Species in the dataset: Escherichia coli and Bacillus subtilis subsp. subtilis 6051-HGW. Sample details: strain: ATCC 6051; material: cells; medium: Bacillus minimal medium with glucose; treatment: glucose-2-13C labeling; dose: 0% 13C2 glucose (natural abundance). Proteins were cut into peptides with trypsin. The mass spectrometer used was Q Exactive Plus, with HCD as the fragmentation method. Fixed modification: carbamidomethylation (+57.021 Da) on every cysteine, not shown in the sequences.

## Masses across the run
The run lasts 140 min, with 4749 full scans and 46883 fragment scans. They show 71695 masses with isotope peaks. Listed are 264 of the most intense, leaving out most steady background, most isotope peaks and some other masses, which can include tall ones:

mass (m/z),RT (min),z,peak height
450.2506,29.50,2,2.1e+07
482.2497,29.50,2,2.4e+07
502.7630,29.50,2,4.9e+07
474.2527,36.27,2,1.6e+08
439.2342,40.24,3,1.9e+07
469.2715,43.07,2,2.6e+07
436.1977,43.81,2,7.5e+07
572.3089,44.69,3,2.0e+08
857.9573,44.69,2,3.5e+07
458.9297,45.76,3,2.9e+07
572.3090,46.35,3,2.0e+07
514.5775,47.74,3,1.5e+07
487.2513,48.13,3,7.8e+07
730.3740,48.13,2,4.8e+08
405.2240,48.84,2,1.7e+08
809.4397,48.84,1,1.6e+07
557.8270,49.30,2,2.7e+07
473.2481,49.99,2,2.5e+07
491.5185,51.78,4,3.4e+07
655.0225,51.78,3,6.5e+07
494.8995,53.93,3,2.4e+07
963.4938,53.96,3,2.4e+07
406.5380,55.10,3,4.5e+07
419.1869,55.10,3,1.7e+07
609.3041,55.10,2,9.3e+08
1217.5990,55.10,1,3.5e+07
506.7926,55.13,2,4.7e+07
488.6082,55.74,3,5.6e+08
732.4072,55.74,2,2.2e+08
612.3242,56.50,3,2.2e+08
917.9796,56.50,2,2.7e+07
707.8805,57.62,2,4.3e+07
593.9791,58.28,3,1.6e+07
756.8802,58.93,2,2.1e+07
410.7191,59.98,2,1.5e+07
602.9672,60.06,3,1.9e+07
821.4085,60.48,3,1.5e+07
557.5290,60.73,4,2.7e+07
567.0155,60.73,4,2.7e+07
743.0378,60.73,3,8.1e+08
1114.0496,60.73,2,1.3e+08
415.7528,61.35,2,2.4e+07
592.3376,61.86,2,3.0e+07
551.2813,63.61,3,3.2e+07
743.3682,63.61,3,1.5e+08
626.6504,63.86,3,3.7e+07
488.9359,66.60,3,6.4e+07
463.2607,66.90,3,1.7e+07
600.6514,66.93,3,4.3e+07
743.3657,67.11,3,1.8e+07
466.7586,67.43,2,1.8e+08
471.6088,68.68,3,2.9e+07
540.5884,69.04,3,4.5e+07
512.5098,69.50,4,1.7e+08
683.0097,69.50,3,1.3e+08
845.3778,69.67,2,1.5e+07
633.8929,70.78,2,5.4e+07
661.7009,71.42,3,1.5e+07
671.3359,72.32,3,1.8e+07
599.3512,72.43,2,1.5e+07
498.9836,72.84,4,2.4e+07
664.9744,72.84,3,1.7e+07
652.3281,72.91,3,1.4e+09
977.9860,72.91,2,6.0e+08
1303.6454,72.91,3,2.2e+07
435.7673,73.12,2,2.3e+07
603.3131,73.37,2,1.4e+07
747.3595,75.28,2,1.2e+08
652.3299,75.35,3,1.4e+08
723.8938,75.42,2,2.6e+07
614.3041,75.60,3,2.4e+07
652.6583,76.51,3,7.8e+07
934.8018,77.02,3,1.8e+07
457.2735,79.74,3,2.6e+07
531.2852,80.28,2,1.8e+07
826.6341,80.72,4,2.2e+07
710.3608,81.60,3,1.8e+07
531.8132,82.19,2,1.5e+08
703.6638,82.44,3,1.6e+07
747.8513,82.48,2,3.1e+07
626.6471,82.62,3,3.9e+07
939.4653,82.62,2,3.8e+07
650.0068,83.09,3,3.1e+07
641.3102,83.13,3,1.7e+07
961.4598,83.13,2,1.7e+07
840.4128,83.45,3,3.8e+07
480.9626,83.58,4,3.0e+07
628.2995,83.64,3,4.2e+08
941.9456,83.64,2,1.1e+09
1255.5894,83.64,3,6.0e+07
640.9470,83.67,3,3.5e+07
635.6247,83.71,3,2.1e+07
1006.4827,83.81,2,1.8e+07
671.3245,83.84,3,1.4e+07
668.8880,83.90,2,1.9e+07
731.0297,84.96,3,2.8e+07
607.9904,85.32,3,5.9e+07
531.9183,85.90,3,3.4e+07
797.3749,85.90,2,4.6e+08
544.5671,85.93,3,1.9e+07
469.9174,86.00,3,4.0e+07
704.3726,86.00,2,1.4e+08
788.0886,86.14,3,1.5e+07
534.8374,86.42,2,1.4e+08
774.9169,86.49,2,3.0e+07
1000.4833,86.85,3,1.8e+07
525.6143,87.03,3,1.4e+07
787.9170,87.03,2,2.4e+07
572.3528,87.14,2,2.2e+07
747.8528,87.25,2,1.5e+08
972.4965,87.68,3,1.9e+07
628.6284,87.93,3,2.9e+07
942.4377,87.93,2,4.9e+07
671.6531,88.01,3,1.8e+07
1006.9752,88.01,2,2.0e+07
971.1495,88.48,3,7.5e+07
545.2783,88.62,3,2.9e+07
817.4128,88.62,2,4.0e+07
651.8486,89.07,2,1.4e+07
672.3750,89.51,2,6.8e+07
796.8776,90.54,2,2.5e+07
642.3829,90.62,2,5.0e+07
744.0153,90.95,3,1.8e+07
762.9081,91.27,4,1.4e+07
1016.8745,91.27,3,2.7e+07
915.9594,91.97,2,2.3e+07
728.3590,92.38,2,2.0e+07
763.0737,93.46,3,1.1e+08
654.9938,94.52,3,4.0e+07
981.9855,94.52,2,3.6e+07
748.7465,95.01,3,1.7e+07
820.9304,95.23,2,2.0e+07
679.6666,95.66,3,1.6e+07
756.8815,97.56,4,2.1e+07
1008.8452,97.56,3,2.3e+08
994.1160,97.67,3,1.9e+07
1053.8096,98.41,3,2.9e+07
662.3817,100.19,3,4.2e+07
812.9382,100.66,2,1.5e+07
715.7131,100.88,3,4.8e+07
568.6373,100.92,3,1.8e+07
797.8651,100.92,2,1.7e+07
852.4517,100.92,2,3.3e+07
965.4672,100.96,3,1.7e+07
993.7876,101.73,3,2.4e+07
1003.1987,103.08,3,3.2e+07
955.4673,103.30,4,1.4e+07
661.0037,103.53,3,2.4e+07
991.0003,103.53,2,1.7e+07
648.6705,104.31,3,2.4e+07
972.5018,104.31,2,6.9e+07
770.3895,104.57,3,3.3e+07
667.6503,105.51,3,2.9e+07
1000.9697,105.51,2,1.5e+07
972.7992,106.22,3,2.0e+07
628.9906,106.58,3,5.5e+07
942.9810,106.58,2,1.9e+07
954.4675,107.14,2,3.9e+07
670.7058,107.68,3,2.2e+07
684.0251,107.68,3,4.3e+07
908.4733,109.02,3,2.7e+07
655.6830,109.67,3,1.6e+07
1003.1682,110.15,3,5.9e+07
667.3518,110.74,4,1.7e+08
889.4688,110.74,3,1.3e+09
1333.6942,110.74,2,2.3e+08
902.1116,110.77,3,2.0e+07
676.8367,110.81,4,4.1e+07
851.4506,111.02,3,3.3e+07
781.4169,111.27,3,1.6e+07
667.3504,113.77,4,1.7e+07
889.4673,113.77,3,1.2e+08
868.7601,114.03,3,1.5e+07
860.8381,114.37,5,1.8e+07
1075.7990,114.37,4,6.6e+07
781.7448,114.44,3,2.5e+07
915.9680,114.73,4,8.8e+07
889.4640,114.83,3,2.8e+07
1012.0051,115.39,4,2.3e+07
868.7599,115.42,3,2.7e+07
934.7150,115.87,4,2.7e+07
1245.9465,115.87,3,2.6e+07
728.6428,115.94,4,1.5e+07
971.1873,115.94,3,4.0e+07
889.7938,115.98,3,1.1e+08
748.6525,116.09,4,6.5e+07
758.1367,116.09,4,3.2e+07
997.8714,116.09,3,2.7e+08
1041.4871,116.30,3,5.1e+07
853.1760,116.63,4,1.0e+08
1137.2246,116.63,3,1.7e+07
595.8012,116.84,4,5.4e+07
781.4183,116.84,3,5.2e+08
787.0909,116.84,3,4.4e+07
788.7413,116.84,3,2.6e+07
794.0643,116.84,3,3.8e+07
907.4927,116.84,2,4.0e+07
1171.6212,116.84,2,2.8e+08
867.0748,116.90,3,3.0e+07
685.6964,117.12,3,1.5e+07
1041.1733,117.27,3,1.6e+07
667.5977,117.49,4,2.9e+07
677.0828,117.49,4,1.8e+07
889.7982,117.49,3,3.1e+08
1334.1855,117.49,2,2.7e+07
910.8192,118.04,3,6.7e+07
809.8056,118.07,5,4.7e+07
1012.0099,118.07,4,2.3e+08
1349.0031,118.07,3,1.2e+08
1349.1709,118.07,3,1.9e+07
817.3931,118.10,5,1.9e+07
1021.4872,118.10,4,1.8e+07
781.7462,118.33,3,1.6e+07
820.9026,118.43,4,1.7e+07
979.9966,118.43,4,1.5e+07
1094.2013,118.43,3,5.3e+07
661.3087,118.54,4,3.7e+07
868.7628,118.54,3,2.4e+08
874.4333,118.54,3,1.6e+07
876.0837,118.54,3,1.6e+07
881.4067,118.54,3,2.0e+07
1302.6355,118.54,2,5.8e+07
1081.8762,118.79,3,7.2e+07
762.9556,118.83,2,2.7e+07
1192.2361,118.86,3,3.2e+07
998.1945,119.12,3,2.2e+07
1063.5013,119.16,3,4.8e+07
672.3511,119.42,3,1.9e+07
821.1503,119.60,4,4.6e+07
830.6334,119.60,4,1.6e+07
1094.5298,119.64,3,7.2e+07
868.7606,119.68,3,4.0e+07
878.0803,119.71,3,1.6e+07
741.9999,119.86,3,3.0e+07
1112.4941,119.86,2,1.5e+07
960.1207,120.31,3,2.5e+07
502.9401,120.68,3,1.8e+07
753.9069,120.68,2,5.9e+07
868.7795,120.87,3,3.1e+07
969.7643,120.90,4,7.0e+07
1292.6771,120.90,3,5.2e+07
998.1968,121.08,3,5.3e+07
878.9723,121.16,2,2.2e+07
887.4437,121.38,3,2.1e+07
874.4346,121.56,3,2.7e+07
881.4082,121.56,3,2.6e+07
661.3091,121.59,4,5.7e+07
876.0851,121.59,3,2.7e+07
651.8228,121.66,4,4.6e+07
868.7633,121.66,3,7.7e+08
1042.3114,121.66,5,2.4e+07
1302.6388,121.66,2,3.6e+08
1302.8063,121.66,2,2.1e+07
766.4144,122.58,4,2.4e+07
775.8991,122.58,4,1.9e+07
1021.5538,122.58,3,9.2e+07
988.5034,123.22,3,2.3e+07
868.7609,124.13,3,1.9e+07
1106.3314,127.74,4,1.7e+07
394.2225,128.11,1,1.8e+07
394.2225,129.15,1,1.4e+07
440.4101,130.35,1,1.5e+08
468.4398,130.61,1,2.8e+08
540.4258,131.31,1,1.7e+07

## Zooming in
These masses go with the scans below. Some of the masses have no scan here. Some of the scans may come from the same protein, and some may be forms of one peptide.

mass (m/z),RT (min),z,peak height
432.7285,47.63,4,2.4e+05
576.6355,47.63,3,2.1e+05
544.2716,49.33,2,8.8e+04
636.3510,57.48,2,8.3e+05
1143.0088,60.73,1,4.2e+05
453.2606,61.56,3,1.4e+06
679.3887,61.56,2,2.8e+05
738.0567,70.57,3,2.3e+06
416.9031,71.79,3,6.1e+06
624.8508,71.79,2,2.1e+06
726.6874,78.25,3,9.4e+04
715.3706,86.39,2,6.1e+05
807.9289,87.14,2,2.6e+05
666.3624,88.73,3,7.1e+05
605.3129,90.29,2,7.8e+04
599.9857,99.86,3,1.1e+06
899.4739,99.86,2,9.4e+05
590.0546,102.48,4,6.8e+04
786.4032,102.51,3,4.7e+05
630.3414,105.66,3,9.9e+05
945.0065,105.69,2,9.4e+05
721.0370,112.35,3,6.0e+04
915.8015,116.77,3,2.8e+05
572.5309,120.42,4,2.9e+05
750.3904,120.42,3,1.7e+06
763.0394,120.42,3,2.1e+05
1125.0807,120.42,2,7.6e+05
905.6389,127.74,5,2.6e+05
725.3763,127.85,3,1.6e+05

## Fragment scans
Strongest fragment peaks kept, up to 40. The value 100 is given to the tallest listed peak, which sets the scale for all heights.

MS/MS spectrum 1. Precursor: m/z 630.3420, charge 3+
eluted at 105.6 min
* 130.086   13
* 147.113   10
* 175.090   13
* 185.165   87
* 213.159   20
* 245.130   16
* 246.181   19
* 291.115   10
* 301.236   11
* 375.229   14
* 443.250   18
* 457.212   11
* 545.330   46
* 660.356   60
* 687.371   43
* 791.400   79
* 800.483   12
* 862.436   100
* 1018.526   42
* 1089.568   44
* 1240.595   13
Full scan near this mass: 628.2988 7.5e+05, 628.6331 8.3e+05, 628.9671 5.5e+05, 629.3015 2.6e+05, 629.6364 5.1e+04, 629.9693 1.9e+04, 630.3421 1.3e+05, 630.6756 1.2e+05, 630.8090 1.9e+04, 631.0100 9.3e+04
Proposed peptides:
1. VIETPFIAGVAMDGIEVK, firm
From: Flotillin-like protein FloA (floA, P54466)
Peak annotations: 130.09 = y1-NH3; 147.11 = y1; 185.17 = a2; 213.16 = b2; 245.13 = int. PF; 246.18 = y2; 375.23 = y3; 443.25 = b4; 545.33 = y5; 660.36 = y6; 687.37 = b6; 791.40 = y7; 862.44 = y8; 1018.53 = y10; 1089.57 = y11

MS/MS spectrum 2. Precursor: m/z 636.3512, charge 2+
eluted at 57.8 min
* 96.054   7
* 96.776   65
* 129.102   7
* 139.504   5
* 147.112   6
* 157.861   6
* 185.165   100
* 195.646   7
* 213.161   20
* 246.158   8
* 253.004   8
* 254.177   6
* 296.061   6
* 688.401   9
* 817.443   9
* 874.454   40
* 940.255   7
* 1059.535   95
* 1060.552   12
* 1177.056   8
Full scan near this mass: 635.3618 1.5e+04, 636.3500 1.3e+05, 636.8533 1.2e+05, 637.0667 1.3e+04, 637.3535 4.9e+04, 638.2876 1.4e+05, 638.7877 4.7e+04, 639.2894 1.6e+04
Proposed peptides:
1. LVGGAGEETIVAR, good
From: Flotillin-like protein FloA (floA, P54466)
Peak annotations: 185.17 = a2; 213.16 = b2; 246.16 = y2; 688.40 = y6; 817.44 = y7; 874.45 = y8; 1059.54 = y11

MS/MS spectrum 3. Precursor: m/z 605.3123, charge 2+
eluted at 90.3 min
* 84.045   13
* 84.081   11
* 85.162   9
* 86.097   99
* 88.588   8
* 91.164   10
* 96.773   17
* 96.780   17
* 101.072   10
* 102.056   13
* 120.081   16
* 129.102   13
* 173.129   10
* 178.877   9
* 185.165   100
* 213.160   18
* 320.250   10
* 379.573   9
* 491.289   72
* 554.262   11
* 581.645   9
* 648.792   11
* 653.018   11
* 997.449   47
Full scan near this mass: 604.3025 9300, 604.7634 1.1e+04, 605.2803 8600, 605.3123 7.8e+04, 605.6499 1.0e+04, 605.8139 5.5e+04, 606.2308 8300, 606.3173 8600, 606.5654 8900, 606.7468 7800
Proposed peptides:
1. LVSLQDMFEK, tentative
From: Dimodular nonribosomal peptide synthase (dhbF, P45745), if the peptide is right
Peak annotations: 84.05 = imm. E-H2O; 84.08 = imm. K-NH3; 86.10 = imm. L/I; 101.07 = imm. Q; 102.06 = imm. E; 120.08 = imm. F; 129.10 = y1-H2O; 185.17 = a2; 213.16 = b2; 554.26 = y4; 997.45 = y8

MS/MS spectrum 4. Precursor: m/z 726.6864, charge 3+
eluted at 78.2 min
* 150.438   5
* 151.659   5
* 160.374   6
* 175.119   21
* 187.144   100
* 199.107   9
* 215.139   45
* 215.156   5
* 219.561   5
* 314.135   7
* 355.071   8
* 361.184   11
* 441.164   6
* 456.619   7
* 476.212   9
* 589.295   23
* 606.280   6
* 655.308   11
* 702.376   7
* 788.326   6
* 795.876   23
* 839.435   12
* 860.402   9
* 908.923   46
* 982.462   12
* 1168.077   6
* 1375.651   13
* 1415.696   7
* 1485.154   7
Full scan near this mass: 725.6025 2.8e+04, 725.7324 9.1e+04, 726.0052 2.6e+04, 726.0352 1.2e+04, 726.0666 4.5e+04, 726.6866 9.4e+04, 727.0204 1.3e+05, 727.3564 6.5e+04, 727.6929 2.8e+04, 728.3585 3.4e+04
Proposed peptides:
1. TIFPESQGTSYQHILDADR, firm
From: Dimodular nonribosomal peptide synthase (dhbF, P45745)
Peak annotations: 175.12 = y1; 187.14 = a2; 215.14 = b2; 314.14 = int. PES; 361.18 = y3; 476.21 = y4; 589.30 = y5; 655.31 = y17^3; 702.38 = y6; 795.88 = y14^2; 839.44 = y7; 860.40 = b8; 908.92 = y16^2; 982.46 = y17^2; 1375.65 = y12

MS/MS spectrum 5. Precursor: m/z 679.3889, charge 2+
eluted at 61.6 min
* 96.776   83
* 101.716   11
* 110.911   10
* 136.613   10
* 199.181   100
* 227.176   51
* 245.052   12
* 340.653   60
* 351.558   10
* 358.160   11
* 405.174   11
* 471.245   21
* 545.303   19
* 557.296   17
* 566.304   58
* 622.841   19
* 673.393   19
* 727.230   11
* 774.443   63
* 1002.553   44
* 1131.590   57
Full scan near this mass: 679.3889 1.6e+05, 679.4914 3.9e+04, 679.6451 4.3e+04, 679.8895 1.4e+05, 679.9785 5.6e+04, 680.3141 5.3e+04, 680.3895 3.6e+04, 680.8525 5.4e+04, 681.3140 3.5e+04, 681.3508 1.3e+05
Proposed peptides:
1. LIEDITKEQLR, firm
From: Large ribosomal subunit protein bL19 (rplS, O31742)
Peak annotations: 199.18 = a2; 227.18 = b2; 358.16 = int. IED; 471.25 = b4; 545.30 = y4; 557.30 = y9-H2O^2; 566.30 = y9^2; 622.84 = y10^2; 673.39 = y5; 774.44 = y6; 1002.55 = y8; 1131.59 = y9

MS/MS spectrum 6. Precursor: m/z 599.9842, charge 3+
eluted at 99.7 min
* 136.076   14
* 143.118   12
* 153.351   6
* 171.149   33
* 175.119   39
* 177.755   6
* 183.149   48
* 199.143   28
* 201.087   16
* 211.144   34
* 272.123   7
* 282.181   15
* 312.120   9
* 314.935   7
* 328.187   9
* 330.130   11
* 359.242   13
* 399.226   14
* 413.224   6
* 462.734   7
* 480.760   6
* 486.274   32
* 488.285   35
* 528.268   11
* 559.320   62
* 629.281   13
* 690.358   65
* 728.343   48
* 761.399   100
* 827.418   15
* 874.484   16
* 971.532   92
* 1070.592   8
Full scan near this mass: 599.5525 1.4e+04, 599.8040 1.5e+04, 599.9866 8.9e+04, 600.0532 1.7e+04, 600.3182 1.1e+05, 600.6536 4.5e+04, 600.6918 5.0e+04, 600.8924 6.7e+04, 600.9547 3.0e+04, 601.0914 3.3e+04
Proposed peptides:
1. VVEAEAEVPLAMAEALR, firm
From: Flotillin-like protein FloA (floA, P54466)
Peak annotations: 171.15 = a2; 175.12 = y1; 183.15 = int. PL-CO; 199.14 = b2; 201.09 = int. EA; 211.14 = int. PL; 272.12 = int. AEA; 282.18 = int. PLA; 312.12 = int. EAE-H2O; 328.19 = b3; 330.13 = int. EAE; 359.24 = y3; 399.23 = b4; 413.22 = int. PLAM; 486.27 = y9^2; 488.29 = y4; 528.27 = b5; 559.32 = y5; 690.36 = y6; 728.34 = b7; 761.40 = y7; 827.42 = b8; 874.48 = y8; 971.53 = y9; 1070.59 = y10

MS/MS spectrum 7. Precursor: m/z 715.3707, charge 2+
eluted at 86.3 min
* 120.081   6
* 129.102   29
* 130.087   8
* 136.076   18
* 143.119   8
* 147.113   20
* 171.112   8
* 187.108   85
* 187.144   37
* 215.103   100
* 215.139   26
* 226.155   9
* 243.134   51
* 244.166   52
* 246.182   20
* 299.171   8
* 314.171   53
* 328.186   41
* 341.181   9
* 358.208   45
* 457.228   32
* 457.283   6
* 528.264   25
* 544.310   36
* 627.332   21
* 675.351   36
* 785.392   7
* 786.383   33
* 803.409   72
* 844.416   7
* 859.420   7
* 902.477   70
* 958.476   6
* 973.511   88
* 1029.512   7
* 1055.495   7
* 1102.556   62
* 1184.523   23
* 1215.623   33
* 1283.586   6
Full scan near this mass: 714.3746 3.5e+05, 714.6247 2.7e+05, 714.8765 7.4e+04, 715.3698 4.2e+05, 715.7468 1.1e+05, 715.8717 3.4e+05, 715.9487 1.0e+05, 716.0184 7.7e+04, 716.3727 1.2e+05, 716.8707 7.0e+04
Proposed peptides:
1. DVLEAVQMSVNPK, firm
From: Flotillin-like protein FloA (floA, P54466)
Peak annotations: 129.10 = y1-H2O; 130.09 = y1-NH3; 143.12 = int. AV-CO; 147.11 = y1; 171.11 = int. AV; 187.11 = a2; 215.10 = b2; 215.14 = int. LE-CO; 226.16 = y2-H2O; 243.13 = int. LE; 244.17 = y2; 299.17 = int. AVQ; 314.17 = int. LEA; 328.19 = b3; 341.18 = y3-NH3; 358.21 = y3; 457.23 = b4; 457.28 = y4; 528.26 = b5; 544.31 = y5; 627.33 = b6; 675.35 = y6; 785.39 = y7-H2O; 786.38 = y7-NH3; 803.41 = y7; 902.48 = y8; 973.51 = y9; 1055.50 = b10-NH3; 1102.56 = y10

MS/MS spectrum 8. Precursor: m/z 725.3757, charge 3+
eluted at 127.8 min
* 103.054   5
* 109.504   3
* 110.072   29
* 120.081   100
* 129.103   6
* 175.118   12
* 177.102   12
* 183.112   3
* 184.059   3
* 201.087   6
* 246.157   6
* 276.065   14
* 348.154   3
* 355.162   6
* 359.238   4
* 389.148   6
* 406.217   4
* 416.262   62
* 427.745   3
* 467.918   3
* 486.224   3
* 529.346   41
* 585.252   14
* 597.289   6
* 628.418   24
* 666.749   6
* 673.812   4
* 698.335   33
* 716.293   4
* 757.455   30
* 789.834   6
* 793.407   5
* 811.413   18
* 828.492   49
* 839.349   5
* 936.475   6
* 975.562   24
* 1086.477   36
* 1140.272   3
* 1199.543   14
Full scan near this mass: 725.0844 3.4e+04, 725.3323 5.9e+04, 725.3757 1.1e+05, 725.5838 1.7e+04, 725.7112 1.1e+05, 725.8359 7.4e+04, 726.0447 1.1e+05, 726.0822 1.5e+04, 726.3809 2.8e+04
Proposed peptides:
1. TPQEEILCDLFAEVLGLAR, firm
From: Dimodular nonribosomal peptide synthase (dhbF, P45745)
Peak annotations: 120.08 = imm. F; 175.12 = y1; 201.09 = int. AE; 246.16 = y2; 276.07 = int. CD; 348.15 = int. FAE; 355.16 = int. PQE; 359.24 = y3; 389.15 = int. LCD; 416.26 = y4; 529.35 = y5; 585.25 = b5; 597.29 = int. PQEEI; 628.42 = y6; 698.34 = b6; 757.46 = y7; 793.41 = b7-H2O; 811.41 = b7; 828.49 = y8; 975.56 = y9; 1086.48 = b9

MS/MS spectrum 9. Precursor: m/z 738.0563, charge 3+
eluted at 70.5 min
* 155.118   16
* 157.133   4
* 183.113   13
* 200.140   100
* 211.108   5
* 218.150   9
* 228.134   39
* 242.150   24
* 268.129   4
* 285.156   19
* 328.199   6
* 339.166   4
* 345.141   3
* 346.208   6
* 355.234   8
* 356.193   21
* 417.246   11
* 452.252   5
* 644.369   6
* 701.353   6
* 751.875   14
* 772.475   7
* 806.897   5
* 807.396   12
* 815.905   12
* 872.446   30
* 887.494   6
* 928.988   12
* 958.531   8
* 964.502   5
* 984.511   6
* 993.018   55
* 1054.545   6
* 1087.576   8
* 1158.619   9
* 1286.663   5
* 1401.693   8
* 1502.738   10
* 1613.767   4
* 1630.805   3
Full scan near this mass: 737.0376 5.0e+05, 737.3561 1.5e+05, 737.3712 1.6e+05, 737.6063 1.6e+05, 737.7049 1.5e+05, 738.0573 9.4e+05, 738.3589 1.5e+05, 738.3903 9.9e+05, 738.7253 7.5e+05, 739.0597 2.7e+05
Proposed peptides:
1. NIGAILQTDQAEADKNIAQAK, firm
From: Flotillin-like protein FloA (floA, P54466)
Peak annotations: 200.14 = a2; 211.11 = b2-NH3; 218.15 = y2; 228.13 = b2; 242.15 = int. LQ; 268.13 = b3-NH3; 285.16 = b3; 328.20 = y3-H2O; 339.17 = b4-NH3; 345.14 = int. QTD; 346.21 = y3; 355.23 = int. ILQ; 356.19 = b4; 417.25 = y4; 452.25 = b5-NH3; 644.37 = y6; 701.35 = y13^2; 751.88 = y14^2; 772.48 = y7; 806.90 = y15-H2O^2; 807.40 = y15-NH3^2; 815.91 = y15^2; 872.45 = y16^2; 887.49 = y8; 928.99 = y17^2; 958.53 = y9; 964.50 = y18^2; 984.51 = y19-NH3^2; 993.02 = y19^2; 1054.55 = b10; 1087.58 = y10; 1158.62 = y11; 1286.66 = y12; 1401.69 = y13; 1502.74 = y14; 1613.77 = y15-NH3; 1630.81 = y15

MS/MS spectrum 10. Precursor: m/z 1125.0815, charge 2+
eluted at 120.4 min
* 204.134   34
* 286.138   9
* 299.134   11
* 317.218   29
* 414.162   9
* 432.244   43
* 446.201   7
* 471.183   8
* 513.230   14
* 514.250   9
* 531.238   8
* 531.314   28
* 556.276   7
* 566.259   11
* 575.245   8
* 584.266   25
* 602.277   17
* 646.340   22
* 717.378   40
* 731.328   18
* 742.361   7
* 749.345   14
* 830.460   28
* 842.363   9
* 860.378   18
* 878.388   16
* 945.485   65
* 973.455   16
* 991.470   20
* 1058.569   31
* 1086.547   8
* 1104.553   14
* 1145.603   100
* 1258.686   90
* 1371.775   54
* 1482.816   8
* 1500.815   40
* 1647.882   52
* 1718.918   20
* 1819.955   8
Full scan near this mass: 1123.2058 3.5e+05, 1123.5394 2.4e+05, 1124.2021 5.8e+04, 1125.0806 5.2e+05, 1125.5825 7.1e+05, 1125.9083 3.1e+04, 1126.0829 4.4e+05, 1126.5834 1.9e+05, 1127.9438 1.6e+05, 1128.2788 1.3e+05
Proposed peptides:
1. GLDSGTAFEILSIDIADVDIGK, firm
From: Flotillin-like protein FloA (floA, P54466)
Peak annotations: 204.13 = y2; 286.14 = b3; 317.22 = y3; 432.24 = y4; 513.23 = b6-H2O; 531.24 = b6; 531.31 = y5; 584.27 = b7-H2O; 602.28 = b7; 646.34 = y6; 717.38 = y7; 731.33 = b8-H2O; 749.35 = b8; 830.46 = y8; 860.38 = b9-H2O; 878.39 = b9; 945.49 = y9; 973.46 = b10-H2O; 991.47 = b10; 1058.57 = y10; 1086.55 = b11-H2O; 1104.55 = b11; 1145.60 = y11; 1258.69 = y12; 1371.78 = y13; 1482.82 = y14-H2O; 1500.82 = y14; 1647.88 = y15; 1718.92 = y16; 1819.96 = y17

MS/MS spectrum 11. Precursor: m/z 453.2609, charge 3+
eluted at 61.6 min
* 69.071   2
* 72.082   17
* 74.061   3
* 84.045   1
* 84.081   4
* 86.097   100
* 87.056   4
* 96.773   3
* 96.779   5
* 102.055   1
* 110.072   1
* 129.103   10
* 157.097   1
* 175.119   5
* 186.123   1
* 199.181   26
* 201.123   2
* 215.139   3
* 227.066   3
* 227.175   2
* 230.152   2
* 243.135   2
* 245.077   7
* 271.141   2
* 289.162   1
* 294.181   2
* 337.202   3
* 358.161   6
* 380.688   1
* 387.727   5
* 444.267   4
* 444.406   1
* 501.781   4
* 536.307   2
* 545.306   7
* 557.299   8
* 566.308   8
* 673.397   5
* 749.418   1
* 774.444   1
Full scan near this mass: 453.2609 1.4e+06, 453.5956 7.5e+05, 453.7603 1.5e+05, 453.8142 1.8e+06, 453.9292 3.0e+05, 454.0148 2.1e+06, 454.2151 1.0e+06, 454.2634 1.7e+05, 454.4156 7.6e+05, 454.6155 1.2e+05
Same neutral mass as scan 5, at another charge and at about the same time. Recurring here: that scan's b2, y4, y5, y6 and y9^2.
Proposed peptides:
1. LIEDITKEQLR, firm
From: Large ribosomal subunit protein bL19 (rplS, O31742)
Peak annotations: 74.06 = imm. T; 84.05 = imm. E-H2O; 84.08 = imm. K-NH3; 86.10 = imm. L/I; 102.06 = imm. E; 175.12 = y1; 199.18 = a2; 215.14 = int. IT; 227.07 = int. ED-H2O; 227.18 = b2; 243.14 = int. IE; 245.08 = int. ED; 337.20 = y5^2; 358.16 = int. IED; 387.73 = y6^2; 444.27 = y7^2; 501.78 = y8^2; 545.31 = y4; 557.30 = y9-H2O^2; 566.31 = y9^2; 673.40 = y5; 774.44 = y6

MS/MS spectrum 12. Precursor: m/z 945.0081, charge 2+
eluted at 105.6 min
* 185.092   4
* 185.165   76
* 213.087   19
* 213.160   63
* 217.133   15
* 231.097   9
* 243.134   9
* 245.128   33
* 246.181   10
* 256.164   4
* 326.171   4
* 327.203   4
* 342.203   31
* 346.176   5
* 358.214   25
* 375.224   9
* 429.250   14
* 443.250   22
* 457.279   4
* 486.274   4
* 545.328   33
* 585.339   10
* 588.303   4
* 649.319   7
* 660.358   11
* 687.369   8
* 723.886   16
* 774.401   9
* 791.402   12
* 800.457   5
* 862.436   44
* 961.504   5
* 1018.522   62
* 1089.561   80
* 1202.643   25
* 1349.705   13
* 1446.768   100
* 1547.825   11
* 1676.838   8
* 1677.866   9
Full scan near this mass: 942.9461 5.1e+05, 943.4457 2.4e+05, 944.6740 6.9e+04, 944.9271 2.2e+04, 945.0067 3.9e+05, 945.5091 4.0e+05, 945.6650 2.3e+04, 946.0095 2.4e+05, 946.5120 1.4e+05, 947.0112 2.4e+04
Same neutral mass as scan 1, in a different charge state and at about the same time. The peaks in common include that scan's y2, y3, y5, y6, y7, y8, y10 and y11.
Proposed peptides:
1. VIETPFIAGVAMDGIEVK, firm
From: Flotillin-like protein FloA (floA, P54466)
Peak annotations: 185.17 = a2; 213.09 = int. ET-H2O; 213.16 = b2; 217.13 = int. PF-CO; 231.10 = int. ET; 243.13 = int. IE; 245.13 = int. PF; 246.18 = y2; 342.20 = b3; 346.18 = int. TPF; 358.21 = int. PFI; 375.22 = y3; 429.25 = int. PFIA; 443.25 = b4; 486.27 = int. PFIAG; 545.33 = y5; 585.34 = int. PFIAGV; 660.36 = y6; 687.37 = b6; 723.89 = y14^2; 774.40 = y15^2; 791.40 = y7; 800.46 = b7; 862.44 = y8; 961.50 = y9; 1018.52 = y10; 1089.56 = y11; 1202.64 = y12; 1349.71 = y13; 1446.77 = y14; 1547.83 = y15; 1676.84 = y16

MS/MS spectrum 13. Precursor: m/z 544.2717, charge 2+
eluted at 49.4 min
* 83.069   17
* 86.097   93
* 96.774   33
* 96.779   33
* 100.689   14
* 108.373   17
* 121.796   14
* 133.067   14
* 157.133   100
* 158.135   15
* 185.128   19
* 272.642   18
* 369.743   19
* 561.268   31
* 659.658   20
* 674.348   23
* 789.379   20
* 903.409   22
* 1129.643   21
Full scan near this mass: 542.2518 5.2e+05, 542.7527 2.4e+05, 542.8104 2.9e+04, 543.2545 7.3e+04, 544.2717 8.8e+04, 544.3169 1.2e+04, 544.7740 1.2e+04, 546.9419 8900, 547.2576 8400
Proposed peptides:
1. ALNDLEQER, firm
From: Manganese transport system membrane protein MntC (mntC, O35024)
Peak annotations: 86.10 = imm. L/I; 157.13 = a2; 158.14 = a2 iso1; 185.13 = b2; 561.27 = y4; 674.35 = y5; 789.38 = y6; 903.41 = y7

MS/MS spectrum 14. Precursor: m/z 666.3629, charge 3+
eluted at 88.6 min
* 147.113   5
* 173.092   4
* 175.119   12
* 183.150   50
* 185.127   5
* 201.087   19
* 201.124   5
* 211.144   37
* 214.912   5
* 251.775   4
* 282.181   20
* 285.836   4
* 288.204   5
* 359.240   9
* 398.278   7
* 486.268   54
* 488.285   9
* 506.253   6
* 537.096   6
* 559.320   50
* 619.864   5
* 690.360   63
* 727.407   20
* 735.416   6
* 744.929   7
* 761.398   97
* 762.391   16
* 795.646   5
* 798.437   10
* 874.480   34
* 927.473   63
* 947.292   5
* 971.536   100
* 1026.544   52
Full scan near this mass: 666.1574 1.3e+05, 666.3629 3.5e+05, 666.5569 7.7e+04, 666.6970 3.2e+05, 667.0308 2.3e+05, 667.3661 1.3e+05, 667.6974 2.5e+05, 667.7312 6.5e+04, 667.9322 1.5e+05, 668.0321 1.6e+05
Relative to scan 6, the neutral mass is about 199.14 Da heavier. The peaks in common include scan 6's y3, y4, y5, y6, y7, y8, y9 and y9^2. Moved by the same mass: that scan's b2 to 398.28 (b4 here), b5 to 727.41 (b7 here), b7 to 927.47 (b9 here), b8 to 1026.54 (b10 here).
Proposed peptides:
1. AKVVEAEAEVPLAMAEALR, firm
From: Flotillin-like protein FloA (floA, P54466)
Peak annotations: 173.09 = int. EA-CO; 175.12 = y1; 183.15 = int. PL-CO; 185.13 = int. LA; 201.09 = int. EA; 211.14 = int. PL; 282.18 = b3-NH3; 288.20 = y2; 359.24 = y3; 398.28 = b4; 486.27 = y9^2; 488.29 = y4; 559.32 = y5; 690.36 = y6; 727.41 = b7; 761.40 = y7; 798.44 = b8; 874.48 = y8; 927.47 = b9; 971.54 = y9; 1026.54 = b10

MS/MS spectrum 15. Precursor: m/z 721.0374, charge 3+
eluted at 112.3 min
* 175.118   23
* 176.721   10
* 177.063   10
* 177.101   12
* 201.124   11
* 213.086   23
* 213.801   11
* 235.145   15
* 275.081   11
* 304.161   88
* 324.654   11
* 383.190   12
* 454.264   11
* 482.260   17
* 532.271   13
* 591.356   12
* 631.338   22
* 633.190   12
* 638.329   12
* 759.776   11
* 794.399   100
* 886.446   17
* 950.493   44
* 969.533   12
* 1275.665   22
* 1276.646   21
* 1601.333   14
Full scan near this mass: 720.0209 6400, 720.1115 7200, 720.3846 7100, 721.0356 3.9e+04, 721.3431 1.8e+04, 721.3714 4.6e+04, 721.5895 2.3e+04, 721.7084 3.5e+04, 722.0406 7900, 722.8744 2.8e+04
Proposed peptides:
1. ANSLIGCGIPDLGVYVLDER, good
From: Dimodular nonribosomal peptide synthase (dhbF, P45745)
Peak annotations: 175.12 = y1; 201.12 = int. SL; 213.09 = int. PD; 275.08 = int. GCG; 304.16 = y2; 383.19 = int. GIPD; 482.26 = b5-NH3; 532.27 = y4; 631.34 = y5; 638.33 = y11^2; 794.40 = y6; 886.45 = b9; 950.49 = y8; 1275.67 = y11

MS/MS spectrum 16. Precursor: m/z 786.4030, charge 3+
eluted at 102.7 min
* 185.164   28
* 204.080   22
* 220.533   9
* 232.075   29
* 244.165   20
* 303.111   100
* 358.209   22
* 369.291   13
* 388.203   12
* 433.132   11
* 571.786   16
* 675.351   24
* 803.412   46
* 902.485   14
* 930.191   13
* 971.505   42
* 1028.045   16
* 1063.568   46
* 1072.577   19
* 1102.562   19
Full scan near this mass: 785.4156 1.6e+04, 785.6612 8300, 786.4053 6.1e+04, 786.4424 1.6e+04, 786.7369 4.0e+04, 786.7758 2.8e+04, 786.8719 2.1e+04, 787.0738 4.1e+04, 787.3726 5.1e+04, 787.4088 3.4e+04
Compared with scan 7, this peptide measures about 927.46 Da heavier. The peaks in common include that scan's y2, y3, y6, y7, y8 and y10.
Proposed peptides:
1. CAAIDLAGRDVLEAVQMSVNPK, good
From: Flotillin-like protein FloA (floA, P54466)
Peak annotations: 204.08 = a2; 232.08 = b2; 244.17 = y2; 303.11 = b3; 358.21 = y3; 571.79 = b11^2; 675.35 = y6; 803.41 = y7; 902.49 = y8; 971.51 = y18^2; 1028.05 = y19^2; 1063.57 = y20^2; 1102.56 = y10

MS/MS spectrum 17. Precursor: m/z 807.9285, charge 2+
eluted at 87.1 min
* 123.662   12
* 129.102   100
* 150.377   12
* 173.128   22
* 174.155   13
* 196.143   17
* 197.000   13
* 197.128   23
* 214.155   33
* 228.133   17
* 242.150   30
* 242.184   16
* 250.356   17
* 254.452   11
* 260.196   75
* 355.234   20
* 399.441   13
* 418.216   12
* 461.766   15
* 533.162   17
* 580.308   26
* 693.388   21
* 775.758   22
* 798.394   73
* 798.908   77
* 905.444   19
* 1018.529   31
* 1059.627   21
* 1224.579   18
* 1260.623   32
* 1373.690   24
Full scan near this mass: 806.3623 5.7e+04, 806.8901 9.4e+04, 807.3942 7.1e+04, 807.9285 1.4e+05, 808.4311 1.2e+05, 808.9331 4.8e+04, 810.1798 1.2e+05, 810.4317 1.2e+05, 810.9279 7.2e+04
Proposed peptides:
1. QLLNQLCQEDIKI, good
From: Probable nitronate monooxygenase (yrpB, O05413)
Peak annotations: 214.16 = a2; 242.15 = b2; 242.18 = y2-H2O; 260.20 = y2; 355.23 = b3; 533.16 = int. CQED; 580.31 = b5-NH3; 693.39 = b6-NH3; 905.44 = y7; 1018.53 = y8; 1224.58 = b10-H2O; 1260.62 = y10

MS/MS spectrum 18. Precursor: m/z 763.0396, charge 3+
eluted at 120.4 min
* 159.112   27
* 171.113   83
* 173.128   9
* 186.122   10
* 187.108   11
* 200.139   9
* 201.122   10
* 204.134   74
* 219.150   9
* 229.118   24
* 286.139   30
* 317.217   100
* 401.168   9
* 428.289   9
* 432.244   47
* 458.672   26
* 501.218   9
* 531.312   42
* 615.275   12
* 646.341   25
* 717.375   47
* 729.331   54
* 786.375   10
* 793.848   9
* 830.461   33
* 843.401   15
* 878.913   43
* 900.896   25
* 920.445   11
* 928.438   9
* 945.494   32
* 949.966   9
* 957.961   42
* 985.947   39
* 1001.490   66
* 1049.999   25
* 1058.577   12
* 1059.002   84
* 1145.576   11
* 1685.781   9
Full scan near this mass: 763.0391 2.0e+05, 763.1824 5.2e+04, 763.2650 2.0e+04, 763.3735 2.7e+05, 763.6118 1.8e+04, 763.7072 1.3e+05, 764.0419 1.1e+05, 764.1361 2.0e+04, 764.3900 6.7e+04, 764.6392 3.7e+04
Relative to scan 10, this peptide measures about 37.95 Da heavier. Shared peaks include that scan's y3, y4, y5, y6, y7, y8, y9 and y10.
Proposed peptides:
1. GLDSGTAFEILSIDIADVDIGK + a calcium ion in place of two protons (+37.947 Da) (site open), good
From: Flotillin-like protein FloA (floA, P54466)
Peak annotations: 159.11 = y3^2; 171.11 = b2; 173.13 = int. LS-CO; 186.12 = y2-H2O; 187.11 = y2-NH3; 201.12 = int. LS; 204.13 = y2; 229.12 = int. LD; 286.14 = b3; 317.22 = y3; 401.17 = int. ADVD; 432.24 = y4; 531.31 = y5; 646.34 = y6; 717.38 = y7; 830.46 = y8; 920.45 = y17-H2O^2; 945.49 = y9; 957.96 = y18^2; 1001.49 = y19^2; 1050.00 = y20-H2O^2; 1058.58 = y10; 1059.00 = y20^2

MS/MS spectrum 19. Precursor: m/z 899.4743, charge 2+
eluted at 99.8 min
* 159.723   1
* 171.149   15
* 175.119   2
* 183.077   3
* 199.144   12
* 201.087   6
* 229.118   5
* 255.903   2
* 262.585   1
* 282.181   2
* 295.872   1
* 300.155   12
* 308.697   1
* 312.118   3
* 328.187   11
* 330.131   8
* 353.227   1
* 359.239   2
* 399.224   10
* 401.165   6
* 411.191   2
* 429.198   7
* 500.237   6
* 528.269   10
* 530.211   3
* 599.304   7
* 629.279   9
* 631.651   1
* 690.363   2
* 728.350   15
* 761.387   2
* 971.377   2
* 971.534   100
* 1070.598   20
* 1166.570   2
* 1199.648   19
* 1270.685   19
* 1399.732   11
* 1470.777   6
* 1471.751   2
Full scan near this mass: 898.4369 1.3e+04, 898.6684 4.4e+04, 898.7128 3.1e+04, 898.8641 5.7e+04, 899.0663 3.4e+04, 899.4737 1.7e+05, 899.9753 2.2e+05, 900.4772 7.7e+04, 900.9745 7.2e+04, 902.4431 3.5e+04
Same neutral mass as scan 6, in a different charge state and at about the same time. The peaks in common include scan 6's b4, b5, b7, y1, y3, y6, y9 and y10.
Proposed peptides:
1. VVEAEAEVPLAMAEALR, firm
From: Flotillin-like protein FloA (floA, P54466)
Peak annotations: 171.15 = a2; 175.12 = y1; 183.08 = int. EA-H2O; 199.14 = b2; 201.09 = int. EA; 229.12 = int. VE; 282.18 = int. PLA; 300.16 = int. VEA; 312.12 = int. EAE-H2O; 328.19 = b3; 330.13 = int. EAE; 359.24 = y3; 399.22 = b4; 401.17 = int. EAEA; 429.20 = int. VEAE; 528.27 = b5; 599.30 = b6; 690.36 = y6; 728.35 = b7; 971.53 = y9; 1070.60 = y10; 1199.65 = y11; 1270.69 = y12; 1399.73 = y13; 1470.78 = y14

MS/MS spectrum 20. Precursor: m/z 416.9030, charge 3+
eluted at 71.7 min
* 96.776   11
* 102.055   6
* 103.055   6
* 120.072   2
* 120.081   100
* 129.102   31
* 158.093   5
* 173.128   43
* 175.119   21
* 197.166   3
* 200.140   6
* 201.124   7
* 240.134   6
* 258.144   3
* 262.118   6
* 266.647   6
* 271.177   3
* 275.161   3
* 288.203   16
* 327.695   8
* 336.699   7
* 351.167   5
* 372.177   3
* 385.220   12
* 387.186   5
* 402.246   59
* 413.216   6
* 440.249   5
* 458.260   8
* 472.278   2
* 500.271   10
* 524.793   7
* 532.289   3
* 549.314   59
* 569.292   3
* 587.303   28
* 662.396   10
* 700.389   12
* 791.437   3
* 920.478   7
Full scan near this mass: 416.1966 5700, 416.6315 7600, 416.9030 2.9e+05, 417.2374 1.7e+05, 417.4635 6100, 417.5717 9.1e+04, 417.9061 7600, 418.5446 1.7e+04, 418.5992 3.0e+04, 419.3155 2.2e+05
Proposed peptides:
1. SLKEELFNLR, firm
From: Large ribosomal subunit protein uL29 (rpmC, P12873)
Peak annotations: 102.06 = imm. E; 120.08 = imm. F; 158.09 = y1-NH3; 173.13 = a2; 175.12 = y1; 201.12 = b2; 240.13 = int. KE-H2O; 258.14 = int. KE; 262.12 = int. FN; 266.65 = y4-NH3^2; 271.18 = y2-NH3; 275.16 = y4^2; 288.20 = y2; 372.18 = int. EEL; 385.22 = y3-NH3; 387.19 = int. KEE; 402.25 = y3; 440.25 = b4-H2O; 458.26 = b4; 500.27 = int. LKEE; 524.79 = y8^2; 532.29 = y4-NH3; 549.31 = y4; 569.29 = b5-H2O; 587.30 = b5; 662.40 = y5; 700.39 = b6; 791.44 = y6; 920.48 = y7

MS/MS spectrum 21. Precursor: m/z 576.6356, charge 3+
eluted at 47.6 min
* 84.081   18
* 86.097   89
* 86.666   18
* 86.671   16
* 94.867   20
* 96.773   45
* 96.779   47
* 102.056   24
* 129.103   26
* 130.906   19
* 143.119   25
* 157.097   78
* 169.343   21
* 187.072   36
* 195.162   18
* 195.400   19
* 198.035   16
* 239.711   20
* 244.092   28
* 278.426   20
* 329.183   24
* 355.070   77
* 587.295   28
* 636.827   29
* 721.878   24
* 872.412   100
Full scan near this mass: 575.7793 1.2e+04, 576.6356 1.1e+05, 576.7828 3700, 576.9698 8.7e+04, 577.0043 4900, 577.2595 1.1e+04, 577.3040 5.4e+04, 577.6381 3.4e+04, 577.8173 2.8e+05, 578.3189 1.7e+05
Proposed peptides:
1. VGEGIVSTIGSSDNHKK, good
From: Flotillin-like protein FloA (floA, P54466)
Peak annotations: 84.08 = imm. K-NH3; 86.10 = imm. L/I; 102.06 = imm. E; 129.10 = a2; 157.10 = b2; 187.07 = int. GE; 244.09 = int. GEG; 587.30 = y11^2; 636.83 = y12^2; 721.88 = y14^2; 872.41 = y8

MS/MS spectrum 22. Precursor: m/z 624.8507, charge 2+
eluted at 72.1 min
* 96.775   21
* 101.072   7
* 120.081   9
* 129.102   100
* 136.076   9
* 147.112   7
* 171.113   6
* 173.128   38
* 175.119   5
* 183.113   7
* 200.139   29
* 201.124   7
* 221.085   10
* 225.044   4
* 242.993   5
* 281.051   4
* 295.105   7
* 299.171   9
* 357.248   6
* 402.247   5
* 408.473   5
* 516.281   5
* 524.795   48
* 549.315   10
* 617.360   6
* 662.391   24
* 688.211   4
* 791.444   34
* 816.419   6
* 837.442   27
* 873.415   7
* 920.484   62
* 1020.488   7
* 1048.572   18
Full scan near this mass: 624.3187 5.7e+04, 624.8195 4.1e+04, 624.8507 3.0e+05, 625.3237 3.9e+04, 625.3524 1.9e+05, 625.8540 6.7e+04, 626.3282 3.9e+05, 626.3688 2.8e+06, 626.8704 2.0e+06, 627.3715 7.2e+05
Same neutral mass as scan 20, at another charge and at about the same time. The peaks in common include scan 20's b2, y1, y3, y4, y5, y6, y7 and y8^2.
Proposed peptides:
1. SLKEELFNLR, firm
From: Large ribosomal subunit protein uL29 (rpmC, P12873)
Peak annotations: 120.08 = imm. F; 173.13 = a2; 175.12 = y1; 183.11 = b2-H2O; 201.12 = b2; 402.25 = y3; 516.28 = y8-NH3^2; 524.80 = y8^2; 549.32 = y4; 662.39 = y5; 791.44 = y6; 920.48 = y7; 1048.57 = y8

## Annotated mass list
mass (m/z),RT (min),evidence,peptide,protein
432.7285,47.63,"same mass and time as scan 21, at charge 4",VGEGIVSTIGSSDNHKK,floA
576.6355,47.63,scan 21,VGEGIVSTIGSSDNHKK,floA
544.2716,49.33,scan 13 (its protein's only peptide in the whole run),ALNDLEQER,mntC (rests on one peptide)
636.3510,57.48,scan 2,LVGGAGEETIVAR,floA
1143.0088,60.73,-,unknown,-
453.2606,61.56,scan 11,LIEDITKEQLR,rplS
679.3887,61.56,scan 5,LIEDITKEQLR,rplS
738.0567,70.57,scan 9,NIGAILQTDQAEADKNIAQAK,floA
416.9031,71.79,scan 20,SLKEELFNLR,rpmC
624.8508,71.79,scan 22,SLKEELFNLR,rpmC
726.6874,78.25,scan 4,TIFPESQGTSYQHILDADR,dhbF
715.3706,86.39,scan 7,DVLEAVQMSVNPK,floA
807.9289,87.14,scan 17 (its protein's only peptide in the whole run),QLLNQLCQEDIKI,yrpB (rests on one peptide)
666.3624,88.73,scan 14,AKVVEAEAEVPLAMAEALR,floA
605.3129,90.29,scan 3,LVSLQDMFEK (uncertain),"dhbF, if the peptide is right"
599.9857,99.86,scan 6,VVEAEAEVPLAMAEALR,floA
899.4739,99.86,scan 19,VVEAEAEVPLAMAEALR,floA
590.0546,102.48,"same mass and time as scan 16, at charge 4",CAAIDLAGRDVLEAVQMSVNPK,floA
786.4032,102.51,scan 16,CAAIDLAGRDVLEAVQMSVNPK,floA
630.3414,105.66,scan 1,VIETPFIAGVAMDGIEVK,floA
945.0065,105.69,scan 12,VIETPFIAGVAMDGIEVK,floA
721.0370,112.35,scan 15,ANSLIGCGIPDLGVYVLDER,dhbF
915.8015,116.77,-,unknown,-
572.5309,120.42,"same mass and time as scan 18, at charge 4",GLDSGTAFEILSIDIADVDIGK with a calcium ion in place of two protons (+37.947 Da) (unlocalised),floA
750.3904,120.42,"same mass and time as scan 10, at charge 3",GLDSGTAFEILSIDIADVDIGK,floA
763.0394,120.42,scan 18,GLDSGTAFEILSIDIADVDIGK with a calcium ion in place of two protons (+37.947 Da); the site is not settled,floA
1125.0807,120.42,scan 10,GLDSGTAFEILSIDIADVDIGK,floA
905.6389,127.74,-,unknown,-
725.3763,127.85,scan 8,TPQEEILCDLFAEVLGLAR,dhbF

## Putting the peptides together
- Scans 1, 2, 6, 7, 9, 10, 12, 14, 16, 18, 19 and 21: 9 peptides of Flotillin-like protein FloA (floA, P54466). These scans cover residues 110-149, 163-192, 208-250 and 274-292 of its 331 residues.
- Scans 4, 8 and 15: 3 peptides of Dimodular nonribosomal peptide synthase (dhbF, P45745). These scans cover residues 964-982, 1106-1124 and 1842-1861 of its 2378 residues. Scan 3 may belong here too.